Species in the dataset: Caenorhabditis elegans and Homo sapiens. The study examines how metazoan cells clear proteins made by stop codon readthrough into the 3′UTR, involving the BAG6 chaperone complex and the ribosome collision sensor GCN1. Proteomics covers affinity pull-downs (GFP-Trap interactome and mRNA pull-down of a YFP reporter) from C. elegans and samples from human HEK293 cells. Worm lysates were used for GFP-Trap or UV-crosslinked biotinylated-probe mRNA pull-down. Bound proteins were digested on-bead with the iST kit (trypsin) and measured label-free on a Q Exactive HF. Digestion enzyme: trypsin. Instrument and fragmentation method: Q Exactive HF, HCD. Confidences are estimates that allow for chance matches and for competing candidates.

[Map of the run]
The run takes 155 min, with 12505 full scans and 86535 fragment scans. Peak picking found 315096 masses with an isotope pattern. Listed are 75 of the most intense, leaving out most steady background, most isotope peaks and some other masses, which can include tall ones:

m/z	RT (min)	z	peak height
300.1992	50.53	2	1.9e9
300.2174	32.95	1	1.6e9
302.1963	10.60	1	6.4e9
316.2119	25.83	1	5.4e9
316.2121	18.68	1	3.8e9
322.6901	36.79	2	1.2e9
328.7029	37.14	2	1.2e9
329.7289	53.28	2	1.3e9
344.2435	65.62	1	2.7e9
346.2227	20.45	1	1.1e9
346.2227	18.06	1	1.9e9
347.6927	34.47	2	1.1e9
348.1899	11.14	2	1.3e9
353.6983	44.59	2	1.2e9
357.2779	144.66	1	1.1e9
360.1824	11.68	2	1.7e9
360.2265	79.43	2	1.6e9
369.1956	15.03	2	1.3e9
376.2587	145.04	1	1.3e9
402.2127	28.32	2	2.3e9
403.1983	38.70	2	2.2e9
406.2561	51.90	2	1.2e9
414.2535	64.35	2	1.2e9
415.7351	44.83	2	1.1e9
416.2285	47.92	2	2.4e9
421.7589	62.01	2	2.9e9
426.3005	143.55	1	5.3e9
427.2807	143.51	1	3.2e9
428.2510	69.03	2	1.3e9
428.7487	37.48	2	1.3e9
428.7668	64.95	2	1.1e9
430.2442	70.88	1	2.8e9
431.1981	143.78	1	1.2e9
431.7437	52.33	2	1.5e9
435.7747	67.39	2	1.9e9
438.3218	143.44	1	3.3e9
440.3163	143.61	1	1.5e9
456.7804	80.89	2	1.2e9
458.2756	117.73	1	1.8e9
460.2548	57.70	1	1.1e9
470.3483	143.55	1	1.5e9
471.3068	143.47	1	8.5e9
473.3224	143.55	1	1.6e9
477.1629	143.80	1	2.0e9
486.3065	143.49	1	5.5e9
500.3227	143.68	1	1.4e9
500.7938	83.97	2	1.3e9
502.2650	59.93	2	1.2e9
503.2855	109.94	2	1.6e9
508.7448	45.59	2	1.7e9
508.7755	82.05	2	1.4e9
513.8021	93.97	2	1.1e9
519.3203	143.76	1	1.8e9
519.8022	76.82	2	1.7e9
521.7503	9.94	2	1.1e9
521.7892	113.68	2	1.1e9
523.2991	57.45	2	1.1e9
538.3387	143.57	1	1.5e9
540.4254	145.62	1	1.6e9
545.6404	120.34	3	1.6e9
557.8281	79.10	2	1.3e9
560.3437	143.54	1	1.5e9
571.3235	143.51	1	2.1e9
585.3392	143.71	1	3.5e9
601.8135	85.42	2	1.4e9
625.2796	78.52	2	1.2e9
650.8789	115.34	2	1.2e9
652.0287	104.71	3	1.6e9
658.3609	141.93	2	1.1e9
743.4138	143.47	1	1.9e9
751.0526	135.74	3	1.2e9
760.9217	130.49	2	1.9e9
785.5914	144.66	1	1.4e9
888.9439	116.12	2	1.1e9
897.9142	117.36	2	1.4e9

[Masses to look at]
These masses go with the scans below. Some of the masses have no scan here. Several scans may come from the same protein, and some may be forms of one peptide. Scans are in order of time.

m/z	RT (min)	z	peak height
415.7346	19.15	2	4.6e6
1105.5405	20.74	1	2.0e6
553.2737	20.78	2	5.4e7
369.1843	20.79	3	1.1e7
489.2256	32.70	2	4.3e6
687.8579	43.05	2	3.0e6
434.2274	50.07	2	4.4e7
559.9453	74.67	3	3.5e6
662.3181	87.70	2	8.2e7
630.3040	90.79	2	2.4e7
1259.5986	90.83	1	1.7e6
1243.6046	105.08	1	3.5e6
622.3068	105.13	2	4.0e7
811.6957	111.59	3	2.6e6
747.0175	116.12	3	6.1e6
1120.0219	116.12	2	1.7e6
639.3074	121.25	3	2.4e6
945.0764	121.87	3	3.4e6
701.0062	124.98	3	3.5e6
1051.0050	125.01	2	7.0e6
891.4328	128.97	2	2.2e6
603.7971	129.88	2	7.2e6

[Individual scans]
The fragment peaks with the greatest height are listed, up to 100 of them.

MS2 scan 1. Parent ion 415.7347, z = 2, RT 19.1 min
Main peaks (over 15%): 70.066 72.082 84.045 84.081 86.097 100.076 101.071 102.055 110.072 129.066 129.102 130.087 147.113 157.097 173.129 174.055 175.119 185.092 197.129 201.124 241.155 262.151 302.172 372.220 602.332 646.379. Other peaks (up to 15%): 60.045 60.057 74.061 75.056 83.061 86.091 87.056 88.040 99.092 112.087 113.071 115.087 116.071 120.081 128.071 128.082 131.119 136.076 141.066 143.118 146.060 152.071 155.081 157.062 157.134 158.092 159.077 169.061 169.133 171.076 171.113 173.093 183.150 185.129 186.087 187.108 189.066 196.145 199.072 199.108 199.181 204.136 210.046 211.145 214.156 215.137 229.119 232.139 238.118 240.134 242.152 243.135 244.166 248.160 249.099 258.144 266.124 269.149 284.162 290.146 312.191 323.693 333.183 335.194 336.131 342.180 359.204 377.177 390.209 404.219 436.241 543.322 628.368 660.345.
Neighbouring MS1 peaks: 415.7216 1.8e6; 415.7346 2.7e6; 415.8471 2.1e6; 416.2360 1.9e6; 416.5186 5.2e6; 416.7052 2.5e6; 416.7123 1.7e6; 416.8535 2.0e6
Peak labels:
mz,ion
86.097,Imm-L/I
157.097,a2
70.066,Imm-P
129.102,y1-H2O
147.113,y1
84.081,Imm-K-NH3
646.379,y6
130.087,y1-NH3
185.092,b2
302.172,int LTS
372.220,y7++
436.241,y4
60.045,a1
284.162,int LTS-H2O
74.061,Imm-T
323.693,y6++
335.194,y3
248.160,y2
312.191,int PLT
628.368,y6-H2O
Top hit: SPPLTSTK, 99%
Source protein: Cell death-related nuclease 6 (crn-6, P34508)

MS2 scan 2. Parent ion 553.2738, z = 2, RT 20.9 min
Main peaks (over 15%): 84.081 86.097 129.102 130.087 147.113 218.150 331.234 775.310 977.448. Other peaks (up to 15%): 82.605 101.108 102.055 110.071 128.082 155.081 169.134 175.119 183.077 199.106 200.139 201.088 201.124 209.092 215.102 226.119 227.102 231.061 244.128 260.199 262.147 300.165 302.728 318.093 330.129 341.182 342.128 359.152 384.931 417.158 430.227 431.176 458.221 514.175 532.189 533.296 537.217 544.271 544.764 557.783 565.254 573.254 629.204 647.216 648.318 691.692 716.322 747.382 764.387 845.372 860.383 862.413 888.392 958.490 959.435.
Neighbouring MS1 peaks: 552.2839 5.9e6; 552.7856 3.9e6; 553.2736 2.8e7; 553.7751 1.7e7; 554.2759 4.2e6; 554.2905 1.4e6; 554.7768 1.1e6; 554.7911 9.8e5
Peak labels:
mz,ion
84.081,Imm-K-NH3
129.102,y1-H2O
147.113,y1
218.150,y2
86.097,Imm-L/I
130.087,y1-NH3
775.310,b7
977.448,y9
331.234,y3
533.296,y5
544.764,parent-NH3++
648.318,y6
330.129,int DDV
862.413,y8
747.382,y7
101.108,a1
959.435,b9
226.119,b2-H2O
544.271,parent-H2O++
244.128,b2
888.392,b8
573.254,b5
318.093,int DSD
200.139,y2-H2O
227.102,b2-NH3
359.152,b3
215.102,int DV
430.227,a4
458.221,b4
342.128,b3-NH3
431.176,int DSDI
417.158,int DVDS
201.124,y2-NH3
231.061,int DD
Top hit: KDDVDSDIAK, 99%
Source protein: Calnexin (cnx-1, P34652)

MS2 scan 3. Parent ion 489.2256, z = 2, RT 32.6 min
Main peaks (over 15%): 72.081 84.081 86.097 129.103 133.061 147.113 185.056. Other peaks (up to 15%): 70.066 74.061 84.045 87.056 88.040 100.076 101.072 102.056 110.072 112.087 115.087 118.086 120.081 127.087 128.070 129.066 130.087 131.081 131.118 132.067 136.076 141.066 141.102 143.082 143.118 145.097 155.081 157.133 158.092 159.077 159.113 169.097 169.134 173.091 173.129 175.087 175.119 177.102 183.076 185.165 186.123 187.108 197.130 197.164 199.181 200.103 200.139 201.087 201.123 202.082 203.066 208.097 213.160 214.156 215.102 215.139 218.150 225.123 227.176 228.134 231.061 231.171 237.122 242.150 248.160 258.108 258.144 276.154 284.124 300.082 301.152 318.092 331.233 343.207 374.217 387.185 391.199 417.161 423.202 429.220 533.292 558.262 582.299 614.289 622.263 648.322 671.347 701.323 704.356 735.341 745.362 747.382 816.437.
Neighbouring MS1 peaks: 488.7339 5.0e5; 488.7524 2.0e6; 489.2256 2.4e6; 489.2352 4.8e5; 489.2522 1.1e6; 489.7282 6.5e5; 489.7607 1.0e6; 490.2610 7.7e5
Compared with scan 2, the neutral mass is about 128.10 Da lighter. The peaks in common include scan 2's y1, y2, y3, y5, y6 and y7. Shifted by that mass: that scan's b3 to 231.061 (b2 here).
Peak labels:
mz,ion
86.097,Imm-L/I
72.081,Imm-V
147.113,y1
129.103,y1-H2O
84.081,Imm-K-NH3
231.061,b2
130.087,y1-NH3
203.066,a2
648.322,y6
218.150,y2
88.040,a1
201.123,y2-NH3
318.092,int DSD
533.292,y5
258.144,y5-H2O++
747.382,y7
300.082,int DSD-H2O
417.161,int DVDS
387.185,int SDIA
331.233,y3
200.139,y2-H2O
423.202,y8-NH3++
Top hit: DDVDSDIAK, 99%
Source protein: Calnexin (cnx-1, P34652)

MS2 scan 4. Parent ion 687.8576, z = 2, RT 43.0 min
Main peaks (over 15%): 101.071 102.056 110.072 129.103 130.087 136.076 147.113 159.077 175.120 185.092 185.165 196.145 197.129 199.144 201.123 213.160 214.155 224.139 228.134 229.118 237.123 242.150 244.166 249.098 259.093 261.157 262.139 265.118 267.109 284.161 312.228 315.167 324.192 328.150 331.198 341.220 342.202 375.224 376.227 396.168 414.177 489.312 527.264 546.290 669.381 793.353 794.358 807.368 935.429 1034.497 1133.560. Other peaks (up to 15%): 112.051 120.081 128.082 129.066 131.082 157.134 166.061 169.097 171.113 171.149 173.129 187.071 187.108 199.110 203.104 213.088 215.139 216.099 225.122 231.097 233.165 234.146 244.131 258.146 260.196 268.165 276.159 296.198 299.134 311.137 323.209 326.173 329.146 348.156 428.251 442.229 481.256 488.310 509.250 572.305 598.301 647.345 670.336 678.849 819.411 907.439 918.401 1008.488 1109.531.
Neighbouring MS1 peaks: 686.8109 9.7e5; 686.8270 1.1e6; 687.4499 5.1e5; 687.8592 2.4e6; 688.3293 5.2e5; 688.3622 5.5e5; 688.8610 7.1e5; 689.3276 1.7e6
Peak labels:
mz,ion
147.113,y1
129.103,y1-H2O
331.198,y3
214.155,a2
242.150,b2
546.290,y5
130.087,y1-NH3
312.228,int LVV
341.220,b3
101.071,a1
1034.497,y9
807.368,y7
224.139,b2-H2O
315.167,y6-H2O++
324.192,b3-NH3
1133.560,y10
935.429,y8
323.209,b3-H2O
234.146,y2
678.849,parent-H2O++
442.229,y4-NH3
918.401,y8-NH3
647.345,y6
225.122,b2-NH3
Top hit: QLVVQC(+57.02)TSQPSK, 99%
Source protein: Kynurenine 3-monooxygenase (kmo-1, Q21795)

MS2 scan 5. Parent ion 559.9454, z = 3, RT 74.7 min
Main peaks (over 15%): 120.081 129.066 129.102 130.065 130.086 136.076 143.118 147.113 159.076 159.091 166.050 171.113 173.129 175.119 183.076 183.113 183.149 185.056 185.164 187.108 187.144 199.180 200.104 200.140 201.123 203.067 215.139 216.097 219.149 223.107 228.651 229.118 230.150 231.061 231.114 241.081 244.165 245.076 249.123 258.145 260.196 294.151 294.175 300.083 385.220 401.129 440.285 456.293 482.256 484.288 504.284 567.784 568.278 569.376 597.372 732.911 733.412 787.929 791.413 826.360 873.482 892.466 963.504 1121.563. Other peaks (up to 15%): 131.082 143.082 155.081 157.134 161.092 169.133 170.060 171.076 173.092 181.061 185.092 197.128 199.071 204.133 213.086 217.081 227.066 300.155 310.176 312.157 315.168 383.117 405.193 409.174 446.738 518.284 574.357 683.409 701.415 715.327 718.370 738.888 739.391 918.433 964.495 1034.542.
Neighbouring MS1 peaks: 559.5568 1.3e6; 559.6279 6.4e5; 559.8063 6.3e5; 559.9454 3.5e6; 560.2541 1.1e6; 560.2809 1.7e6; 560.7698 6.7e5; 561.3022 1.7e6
Peak labels:
mz,ion
147.113,y1
129.102,y1-H2O
130.086,y1-NH3
200.104,b2
183.076,b2-NH3
963.504,y8
892.466,y7
1121.563,y10
258.145,y2-H2O
791.413,y6
482.256,y8++
1034.542,y9
518.284,y4
446.738,y7++
405.193,y3
715.327,b7
Top hit: AQEDLSAATSK(+58.01)LEEK, 70%
Source protein: Tropomyosin isoforms a/b/d/f (lev-11, Q22866), if the peptide is right

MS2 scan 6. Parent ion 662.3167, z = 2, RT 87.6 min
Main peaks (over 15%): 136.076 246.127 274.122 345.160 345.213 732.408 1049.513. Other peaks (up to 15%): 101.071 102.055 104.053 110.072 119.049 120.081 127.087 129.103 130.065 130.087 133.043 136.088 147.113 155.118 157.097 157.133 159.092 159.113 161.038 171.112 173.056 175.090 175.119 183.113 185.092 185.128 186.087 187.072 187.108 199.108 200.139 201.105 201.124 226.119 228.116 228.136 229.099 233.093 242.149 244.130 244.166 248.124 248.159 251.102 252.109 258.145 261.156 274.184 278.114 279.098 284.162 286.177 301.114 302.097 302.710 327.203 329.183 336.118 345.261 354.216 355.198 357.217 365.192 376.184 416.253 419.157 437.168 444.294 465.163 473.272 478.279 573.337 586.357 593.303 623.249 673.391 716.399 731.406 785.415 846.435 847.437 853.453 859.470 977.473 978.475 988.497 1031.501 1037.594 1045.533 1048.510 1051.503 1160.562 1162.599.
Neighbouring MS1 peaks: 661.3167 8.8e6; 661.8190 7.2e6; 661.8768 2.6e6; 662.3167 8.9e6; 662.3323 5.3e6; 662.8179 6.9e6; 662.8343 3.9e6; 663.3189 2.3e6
Peak labels:
mz,ion
136.076,Imm-Y
345.213,y3
129.103,y1-H2O
473.272,y5
147.113,y1
673.391,y7
279.098,b2
859.470,y8
159.092,Imm-W
251.102,a2
130.087,y1-NH3
1160.562,y11
336.118,b3
1045.533,y10
586.357,y6
302.097,int N(+0.98)GE
248.159,y2
416.253,y4
327.203,y3-H2O
258.145,int SIG
226.119,int GAP
465.163,b4
437.168,a4
329.183,int SIGA
102.055,Imm-E
242.149,int IGA
Top hit: YN(+0.98)GEWSIGAPTK, 99%
Source protein: Calnexin (cnx-1, P34652)

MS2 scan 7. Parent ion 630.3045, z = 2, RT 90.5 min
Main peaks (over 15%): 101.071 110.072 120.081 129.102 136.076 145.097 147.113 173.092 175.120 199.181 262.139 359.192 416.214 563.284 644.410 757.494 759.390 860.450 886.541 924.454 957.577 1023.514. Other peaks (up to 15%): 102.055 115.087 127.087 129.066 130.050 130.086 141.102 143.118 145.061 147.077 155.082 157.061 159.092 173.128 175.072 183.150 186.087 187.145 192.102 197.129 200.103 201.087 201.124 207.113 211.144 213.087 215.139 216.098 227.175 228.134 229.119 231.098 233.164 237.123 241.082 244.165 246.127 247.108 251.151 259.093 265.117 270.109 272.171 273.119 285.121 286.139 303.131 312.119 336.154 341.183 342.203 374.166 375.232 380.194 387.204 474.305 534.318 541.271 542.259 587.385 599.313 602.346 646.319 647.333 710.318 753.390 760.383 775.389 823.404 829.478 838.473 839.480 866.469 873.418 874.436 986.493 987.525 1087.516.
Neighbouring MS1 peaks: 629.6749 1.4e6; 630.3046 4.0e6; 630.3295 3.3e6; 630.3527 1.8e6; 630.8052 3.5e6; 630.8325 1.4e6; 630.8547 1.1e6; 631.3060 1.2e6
Peak labels:
mz,ion
136.076,Imm-Y
145.097,a2
173.092,b2
416.214,y4
120.081,Imm-F
924.454,y8
147.113,y1
129.102,y1-H2O
563.284,y5
860.450,y8-CH4SO
262.139,y2
359.192,y3
1023.514,y9-CH4SO
646.319,y6-CH4SO
710.318,y6
130.086,y1-NH3
823.404,y7
1087.516,y9
336.154,b3
155.082,b2-H2O
270.109,int GPD
341.183,y3-H2O
Top hit: TAYTIM(+15.99)FGPDK, 99%
Source protein: Calnexin (cnx-1, P34652)
Probable second peptide in the scan: SSQAELGLVTVR (2+, m/z 630.35): b2 175.072, y1 175.120, b3 303.131, b4 374.166, y3 375.232, y4 474.305, y5 587.385, y6 644.410, y7 757.494, y8 886.541, y9 957.577

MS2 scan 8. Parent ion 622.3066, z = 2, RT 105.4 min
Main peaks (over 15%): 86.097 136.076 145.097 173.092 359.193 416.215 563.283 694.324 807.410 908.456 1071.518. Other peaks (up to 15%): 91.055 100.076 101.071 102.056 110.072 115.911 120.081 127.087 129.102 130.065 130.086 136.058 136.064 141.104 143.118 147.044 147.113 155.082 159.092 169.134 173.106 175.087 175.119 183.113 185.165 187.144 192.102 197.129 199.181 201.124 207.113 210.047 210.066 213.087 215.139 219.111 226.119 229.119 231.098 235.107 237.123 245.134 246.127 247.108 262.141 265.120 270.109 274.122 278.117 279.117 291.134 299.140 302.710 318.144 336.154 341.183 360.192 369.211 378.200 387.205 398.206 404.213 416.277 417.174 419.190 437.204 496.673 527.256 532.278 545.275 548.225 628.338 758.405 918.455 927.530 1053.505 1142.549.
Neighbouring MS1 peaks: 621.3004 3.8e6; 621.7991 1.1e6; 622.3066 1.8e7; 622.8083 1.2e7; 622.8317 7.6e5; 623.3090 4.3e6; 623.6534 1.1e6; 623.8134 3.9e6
Relative to scan 7, this peptide measures about 16.00 Da lighter. The peaks in common include scan 7's b2, b3, y1, y2, y3, y4 and y5. Moved by the same mass: scan 7's y6 to 694.324, y7 to 807.410, y8 to 908.456, y9 to 1071.518.
Peak labels:
mz,ion
136.076,Imm-Y
145.097,a2
173.092,b2
416.215,y4
694.324,y6
563.283,y5
908.456,y8
86.097,Imm-L/I
359.193,y3
807.410,y7
1071.518,y9
237.123,int YT-CO
265.120,int YT
147.113,y1
129.102,y1-H2O
360.192,int YTI-H2O
247.108,int YT-H2O
120.081,Imm-F
215.139,int TI
336.154,b3
187.144,int TI-CO
419.190,b4-H2O
341.183,y3-H2O
213.087,int PD
130.086,y1-NH3
318.144,b3-H2O
270.109,int GPD
437.204,b4
207.113,int AY-CO
1053.505,y9-H2O
197.129,int TI-H2O
527.256,y9-H2O++
262.141,y2
398.206,y4-H2O
245.134,int IM
155.082,b2-H2O
378.200,int YTI
1142.549,y10
279.117,int MF
545.275,y5-H2O
235.107,int AY
532.278,b5-H2O
Top hit: TAYTIMFGPDK, 99%
Source protein: Calnexin (cnx-1, P34652)

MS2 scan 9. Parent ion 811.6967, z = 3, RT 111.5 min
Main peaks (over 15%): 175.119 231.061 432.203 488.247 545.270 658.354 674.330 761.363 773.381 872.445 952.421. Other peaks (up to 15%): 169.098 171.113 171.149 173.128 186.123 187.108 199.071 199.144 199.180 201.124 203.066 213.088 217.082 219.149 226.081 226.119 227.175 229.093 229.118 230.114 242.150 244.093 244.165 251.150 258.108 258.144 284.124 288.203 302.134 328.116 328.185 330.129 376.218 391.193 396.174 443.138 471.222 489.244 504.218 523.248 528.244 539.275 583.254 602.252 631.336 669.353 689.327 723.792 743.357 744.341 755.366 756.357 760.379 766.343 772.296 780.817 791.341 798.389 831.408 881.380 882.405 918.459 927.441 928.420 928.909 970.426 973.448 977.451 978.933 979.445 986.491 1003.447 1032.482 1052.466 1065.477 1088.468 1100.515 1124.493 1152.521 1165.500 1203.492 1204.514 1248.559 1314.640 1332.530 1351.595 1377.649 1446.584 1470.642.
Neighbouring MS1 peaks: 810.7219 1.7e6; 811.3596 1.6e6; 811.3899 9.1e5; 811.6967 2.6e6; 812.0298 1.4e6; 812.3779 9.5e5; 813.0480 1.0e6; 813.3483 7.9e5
Peak labels:
mz,ion
773.381,y7
545.270,y5
658.354,y6
432.203,b3
488.247,y4
761.363,b6
175.119,y1
872.445,y8
674.330,b5
231.061,int DD
1332.530,b11
201.124,int DL-CO
986.491,y9
1203.492,b10
251.150,int HL
443.138,int PDDD
743.357,b6-H2O
1088.468,b9
328.116,int PDD
213.088,int PD
203.066,int DD-CO
217.082,int ES
528.244,y5-NH3
229.118,int DL
171.113,int LG
229.093,int NN
973.448,b8
755.366,y7-H2O
772.296,b13-NH3++
780.817,b13++
328.185,int VDL
602.252,b10++
756.357,y7-NH3
244.093,int EN
471.222,y4-NH3
723.792,b12++
391.193,y3
1446.584,b12
226.081,int EN-H2O
199.071,int ES-H2O
Top hit: FFHLESPDDDENNVDLGPSER at M+1, 99%
Source protein: Serine/threonine-protein kinase sgk-1 (sgk-1, Q2PJ68)

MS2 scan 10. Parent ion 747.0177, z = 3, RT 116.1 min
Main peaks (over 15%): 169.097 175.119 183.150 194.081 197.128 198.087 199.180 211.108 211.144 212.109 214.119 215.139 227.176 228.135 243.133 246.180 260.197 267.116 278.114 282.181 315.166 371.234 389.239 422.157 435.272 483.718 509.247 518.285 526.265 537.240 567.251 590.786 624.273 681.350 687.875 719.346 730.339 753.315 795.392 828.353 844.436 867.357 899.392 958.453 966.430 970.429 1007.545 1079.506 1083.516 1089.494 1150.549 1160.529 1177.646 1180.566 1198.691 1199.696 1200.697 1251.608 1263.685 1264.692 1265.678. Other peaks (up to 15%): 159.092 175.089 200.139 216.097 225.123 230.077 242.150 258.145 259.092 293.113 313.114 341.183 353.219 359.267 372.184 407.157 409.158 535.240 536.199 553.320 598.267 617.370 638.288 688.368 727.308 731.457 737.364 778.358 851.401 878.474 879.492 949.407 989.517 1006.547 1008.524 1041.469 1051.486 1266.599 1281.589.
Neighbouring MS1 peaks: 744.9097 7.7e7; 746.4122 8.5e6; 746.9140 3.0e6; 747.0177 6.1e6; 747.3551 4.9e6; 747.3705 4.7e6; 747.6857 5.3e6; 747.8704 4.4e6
Peak labels:
mz,ion
966.430,b9
958.453,y7
1089.494,y8
795.392,y6
483.718,b9++
1160.529,y9
1150.549,b11
681.350,y5
260.197,y2
537.240,b5
1079.506,b10
371.234,y3-H2O
518.285,y4
422.157,int YEE
315.166,int SIN
509.247,a5
389.239,y3
624.273,b6
214.119,b2
719.346,b7-H2O
737.364,b7
536.199,int NYEE
949.407,b9-NH3
1281.589,b12
778.358,y6-NH3
407.157,int NYE
409.158,int MYN
535.240,int YEEL
851.401,b8
Top hit: VNDAHSINDLAMYNYEELK, 99%
Source protein: Kynurenine 3-monooxygenase (kmo-1, Q21795)

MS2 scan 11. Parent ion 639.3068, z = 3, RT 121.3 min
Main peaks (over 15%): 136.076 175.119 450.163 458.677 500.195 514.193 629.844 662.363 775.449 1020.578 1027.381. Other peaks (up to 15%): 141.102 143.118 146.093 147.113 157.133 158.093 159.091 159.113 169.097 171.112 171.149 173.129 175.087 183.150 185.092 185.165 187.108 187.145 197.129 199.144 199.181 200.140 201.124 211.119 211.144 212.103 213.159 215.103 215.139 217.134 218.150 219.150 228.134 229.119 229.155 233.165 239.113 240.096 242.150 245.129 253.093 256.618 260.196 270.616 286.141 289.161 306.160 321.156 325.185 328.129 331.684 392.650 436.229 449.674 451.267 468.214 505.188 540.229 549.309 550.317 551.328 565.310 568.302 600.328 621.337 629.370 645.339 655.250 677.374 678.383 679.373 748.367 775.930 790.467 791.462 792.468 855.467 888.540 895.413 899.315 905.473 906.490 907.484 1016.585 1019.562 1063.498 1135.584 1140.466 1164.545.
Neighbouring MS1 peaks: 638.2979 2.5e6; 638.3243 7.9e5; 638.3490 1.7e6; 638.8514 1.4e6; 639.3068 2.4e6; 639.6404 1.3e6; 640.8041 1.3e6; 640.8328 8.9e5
Peak labels: none
Top hit: unknown

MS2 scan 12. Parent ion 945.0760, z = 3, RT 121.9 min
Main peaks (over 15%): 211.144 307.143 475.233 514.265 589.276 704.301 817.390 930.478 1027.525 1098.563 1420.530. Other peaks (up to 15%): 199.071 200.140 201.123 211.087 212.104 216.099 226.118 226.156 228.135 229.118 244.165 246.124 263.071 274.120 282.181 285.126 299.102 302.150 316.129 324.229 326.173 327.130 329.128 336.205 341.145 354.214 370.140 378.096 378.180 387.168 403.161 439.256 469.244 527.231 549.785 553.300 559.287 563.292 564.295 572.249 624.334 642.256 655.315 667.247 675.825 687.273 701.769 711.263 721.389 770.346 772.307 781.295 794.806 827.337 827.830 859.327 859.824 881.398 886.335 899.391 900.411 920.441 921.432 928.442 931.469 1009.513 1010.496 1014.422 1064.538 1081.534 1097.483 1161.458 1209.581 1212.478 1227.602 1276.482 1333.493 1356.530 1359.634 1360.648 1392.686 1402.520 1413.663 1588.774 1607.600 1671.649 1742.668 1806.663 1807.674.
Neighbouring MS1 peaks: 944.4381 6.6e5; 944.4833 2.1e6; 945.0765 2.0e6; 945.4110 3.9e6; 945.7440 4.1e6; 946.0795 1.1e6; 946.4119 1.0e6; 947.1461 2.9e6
Peak labels:
mz,ion
1027.525,y9
475.233,y4
817.390,y7
1098.563,y10
589.276,y5
704.301,y6
514.265,y9++
307.143,y2
211.144,int PL
1420.530,b12
930.478,y8
1227.602,y11
316.129,int WE
341.145,int PQD
1402.520,b12-H2O
770.346,b6
439.256,int PLID
1014.422,b8
553.300,int PLIDN
899.391,b7
329.128,int PAC(+57.02)
469.244,b4
274.120,int SW
655.315,b5
282.181,int APL
794.806,b13-H2O++
226.156,b2
324.229,int PLI
1333.493,b11
354.214,b3
226.118,b4-H2O++
263.071,int DM(+15.99)
1010.496,y9-NH3
201.123,int ID-CO
859.824,b14-NH3++
387.168,int WEA
1356.530,b12-CH4SO
1276.482,b10
572.249,y5-NH3
246.124,int SW-CO
642.256,int PQDWD
549.785,y10++
378.180,y3
403.161,int SWE
827.337,y21+++
327.130,int DNP
687.273,y6-NH3
1212.478,b10-CH4SO
212.104,int NP
859.327,b14-H2O++
1671.649,b14-CH4SO
1081.534,y10-NH3
229.118,int ID
1009.513,y9-H2O
701.769,b12-H2O++
378.096,int DM(+15.99)D
667.247,b11++
1161.458,b9
336.205,b3-H2O
1209.581,y11-H2O
Top hit: KPQDWDEDM(+15.99)DGSWEAPLIDNPAC(+57.02)K, 99%
Source protein: Calnexin (cnx-1, P34652)

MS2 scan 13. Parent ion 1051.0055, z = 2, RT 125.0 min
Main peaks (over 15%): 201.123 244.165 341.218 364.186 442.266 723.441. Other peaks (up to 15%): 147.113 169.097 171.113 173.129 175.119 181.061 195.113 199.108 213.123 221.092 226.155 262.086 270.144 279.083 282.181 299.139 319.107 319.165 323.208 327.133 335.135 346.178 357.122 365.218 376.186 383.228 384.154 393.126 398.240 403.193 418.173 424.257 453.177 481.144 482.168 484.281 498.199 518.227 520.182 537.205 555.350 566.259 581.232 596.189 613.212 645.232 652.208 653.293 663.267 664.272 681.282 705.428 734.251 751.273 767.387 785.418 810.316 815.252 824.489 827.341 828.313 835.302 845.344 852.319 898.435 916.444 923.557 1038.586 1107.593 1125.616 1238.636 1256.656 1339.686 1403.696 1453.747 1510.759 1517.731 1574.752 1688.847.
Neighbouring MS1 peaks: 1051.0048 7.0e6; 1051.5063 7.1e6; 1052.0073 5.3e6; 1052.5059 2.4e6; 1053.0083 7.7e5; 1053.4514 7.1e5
Peak labels:
mz,ion
341.218,y3
244.165,y2
723.441,y7
442.266,y4
364.186,b3
201.123,b2
1125.616,y11
824.489,y8
173.129,a2
1256.656,y12
299.139,int YY-CO
1038.586,y10
383.228,int TPAL
319.107,int GNM(+15.99)
923.557,y9
335.135,int YGN
323.208,y3-H2O
147.113,y1
1510.759,y15-CH4SO
1574.752,y15
327.133,int YY
482.168,int YGNM(+15.99)
262.086,int NM(+15.99)
226.155,y2-H2O
282.181,int PAL
199.108,int TP
195.113,int PP
681.282,b6-NH3
1339.686,y13-CH4SO
1403.696,y13
555.350,y5
845.344,b7
169.097,int PA
346.178,b3-H2O
384.154,int YYG
171.113,int TP-CO
424.257,y4-H2O
1517.731,y14
827.341,b7-H2O
481.144,int M(+15.99)MSD
270.144,int TPA
221.092,int YG
705.428,y7-H2O
279.083,int M(+15.99)M
498.199,int YYGN
393.126,int NM(+15.99)M
566.259,b5-H2O
1238.636,y12-H2O
Top hit: SLYYGNM(+15.99)MSDVTPALTPPK, 99%
Source protein: Calnexin (cnx-1, P34652)

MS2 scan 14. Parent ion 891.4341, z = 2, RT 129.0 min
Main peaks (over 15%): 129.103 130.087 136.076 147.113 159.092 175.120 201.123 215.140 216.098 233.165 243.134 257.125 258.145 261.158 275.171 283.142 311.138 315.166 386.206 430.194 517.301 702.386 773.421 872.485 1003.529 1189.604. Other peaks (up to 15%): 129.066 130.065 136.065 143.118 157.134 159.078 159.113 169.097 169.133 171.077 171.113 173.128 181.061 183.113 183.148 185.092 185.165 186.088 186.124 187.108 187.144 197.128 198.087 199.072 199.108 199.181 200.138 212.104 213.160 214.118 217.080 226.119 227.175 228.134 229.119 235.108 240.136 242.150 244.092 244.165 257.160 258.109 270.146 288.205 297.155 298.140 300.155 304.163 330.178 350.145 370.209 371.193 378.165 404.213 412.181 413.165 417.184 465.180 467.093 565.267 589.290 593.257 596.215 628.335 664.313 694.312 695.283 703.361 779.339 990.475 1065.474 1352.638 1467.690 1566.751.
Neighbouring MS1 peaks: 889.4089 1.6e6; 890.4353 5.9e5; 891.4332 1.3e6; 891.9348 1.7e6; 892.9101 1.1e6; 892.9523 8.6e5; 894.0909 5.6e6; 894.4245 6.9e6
Peak labels:
mz,ion
216.098,b2
136.076,Imm-Y
147.113,y1
702.386,y6
1003.529,y9
129.103,y1-H2O
773.421,y7
1189.604,y10
872.485,y8
159.092,Imm-W
386.206,y3-H2O
130.087,y1-NH3
430.194,b4
517.301,y4
215.140,int IE-CO
258.145,y2-NH3
243.134,int IE
275.171,y2
315.166,b3
257.125,int AGQ
214.118,int NV
404.213,y3
257.160,y2-H2O
171.113,int VA
1467.690,y12
779.339,b6
258.109,int EQ
242.150,int QI
199.072,b2-NH3
129.066,int AG
465.180,int DYW
413.165,b4-NH3
298.140,b3-NH3
228.134,int VAG
186.124,int NV-CO
186.088,int GQ
198.087,b2-H2O
370.209,int AGQI
593.257,b5
412.181,b4-H2O
596.215,int DYWM
371.193,int QIE
378.165,int VDY
143.118,int VA-CO
297.155,b3-H2O
628.335,y5-NH3
1566.751,y13
Top hit: TNVDYWMVAGQIEQK, 99%
Source protein: Neprilysin (nep-22, Q22763)

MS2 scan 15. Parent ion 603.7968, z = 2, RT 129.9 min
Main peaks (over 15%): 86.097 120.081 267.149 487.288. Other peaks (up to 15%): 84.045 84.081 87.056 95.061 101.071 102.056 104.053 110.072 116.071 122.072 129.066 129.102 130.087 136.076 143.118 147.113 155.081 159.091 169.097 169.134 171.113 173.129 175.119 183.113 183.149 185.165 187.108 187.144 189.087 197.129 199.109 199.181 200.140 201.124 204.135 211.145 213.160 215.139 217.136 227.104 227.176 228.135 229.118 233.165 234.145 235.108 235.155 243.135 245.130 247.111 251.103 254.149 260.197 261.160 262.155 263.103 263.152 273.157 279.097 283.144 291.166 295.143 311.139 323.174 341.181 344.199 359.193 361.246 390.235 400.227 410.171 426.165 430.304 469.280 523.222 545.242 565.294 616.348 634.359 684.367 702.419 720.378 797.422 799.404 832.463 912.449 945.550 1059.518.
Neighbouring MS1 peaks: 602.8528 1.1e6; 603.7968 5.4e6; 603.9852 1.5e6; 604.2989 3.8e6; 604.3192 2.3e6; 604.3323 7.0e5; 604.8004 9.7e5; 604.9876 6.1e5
Peak labels:
mz,ion
120.081,Imm-F
487.288,y5
267.149,a2
291.166,y3
147.113,y1
136.076,Imm-Y
129.102,y1-H2O
912.449,y8
634.359,y6
197.129,int PV
130.087,y1-NH3
410.171,b3
84.081,Imm-K-NH3
279.097,int DY
295.143,b2
169.134,int PV-CO
797.422,y7
426.165,int FDY
254.149,int PVG
251.103,int DY-CO
341.181,int PVGS
263.103,int FD
469.280,y5-H2O
245.130,int FP
1059.518,y9
390.235,y4
235.108,int FD-CO
523.222,int DYFP
234.145,y2
283.144,int YF-CO
616.348,y6-H2O
311.139,int YF
273.157,y3-H2O
344.199,int FPV
Top hit: FFDYFPVGSK, 99%
Source protein: Calnexin (cnx-1, P34652)

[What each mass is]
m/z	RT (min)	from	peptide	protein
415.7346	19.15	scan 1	SPPLTSTK	crn-6
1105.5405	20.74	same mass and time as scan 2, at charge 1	KDDVDSDIAK	cnx-1
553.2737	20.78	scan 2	KDDVDSDIAK	cnx-1
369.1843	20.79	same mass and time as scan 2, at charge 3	KDDVDSDIAK	cnx-1
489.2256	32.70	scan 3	DDVDSDIAK	cnx-1
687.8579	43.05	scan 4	QLVVQC(+57.02)TSQPSK	kmo-1
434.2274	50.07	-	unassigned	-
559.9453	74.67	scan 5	AQEDLSAATSK(+58.01)LEEK (uncertain)	lev-11, if the peptide is right
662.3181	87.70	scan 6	YN(+0.98)GEWSIGAPTK	cnx-1
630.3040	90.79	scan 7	TAYTIM(+15.99)FGPDK	cnx-1
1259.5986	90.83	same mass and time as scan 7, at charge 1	TAYTIM(+15.99)FGPDK	cnx-1
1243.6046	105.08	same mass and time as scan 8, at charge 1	TAYTIMFGPDK	cnx-1
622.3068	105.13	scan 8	TAYTIMFGPDK	cnx-1
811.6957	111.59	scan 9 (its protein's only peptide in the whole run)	FFHLESPDDDENNVDLGPSER at M+1	sgk-1 (rests on one peptide)
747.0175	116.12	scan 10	VNDAHSINDLAMYNYEELK	kmo-1
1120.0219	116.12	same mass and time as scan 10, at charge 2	VNDAHSINDLAMYNYEELK	kmo-1
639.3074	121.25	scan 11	unassigned	-
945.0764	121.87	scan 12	KPQDWDEDM(+15.99)DGSWEAPLIDNPAC(+57.02)K	cnx-1
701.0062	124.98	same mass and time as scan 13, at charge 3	SLYYGNM(+15.99)MSDVTPALTPPK	cnx-1
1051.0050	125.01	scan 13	SLYYGNM(+15.99)MSDVTPALTPPK	cnx-1
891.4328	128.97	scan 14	TNVDYWMVAGQIEQK	nep-22
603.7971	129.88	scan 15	FFDYFPVGSK	cnx-1

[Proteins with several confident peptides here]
- Scans 2, 3, 6, 7, 8, 12, 13 and 15: 7 peptides of Calnexin (cnx-1, P34652). These scans cover residues 61-70, 82-103, 175-185, 248-266 and 330-353 of its 619 residues.
- Scans 4 and 10: 2 peptides of Kynurenine 3-monooxygenase (kmo-1, Q21795). These scans cover residues 139-150 and 361-379 of its 461 residues.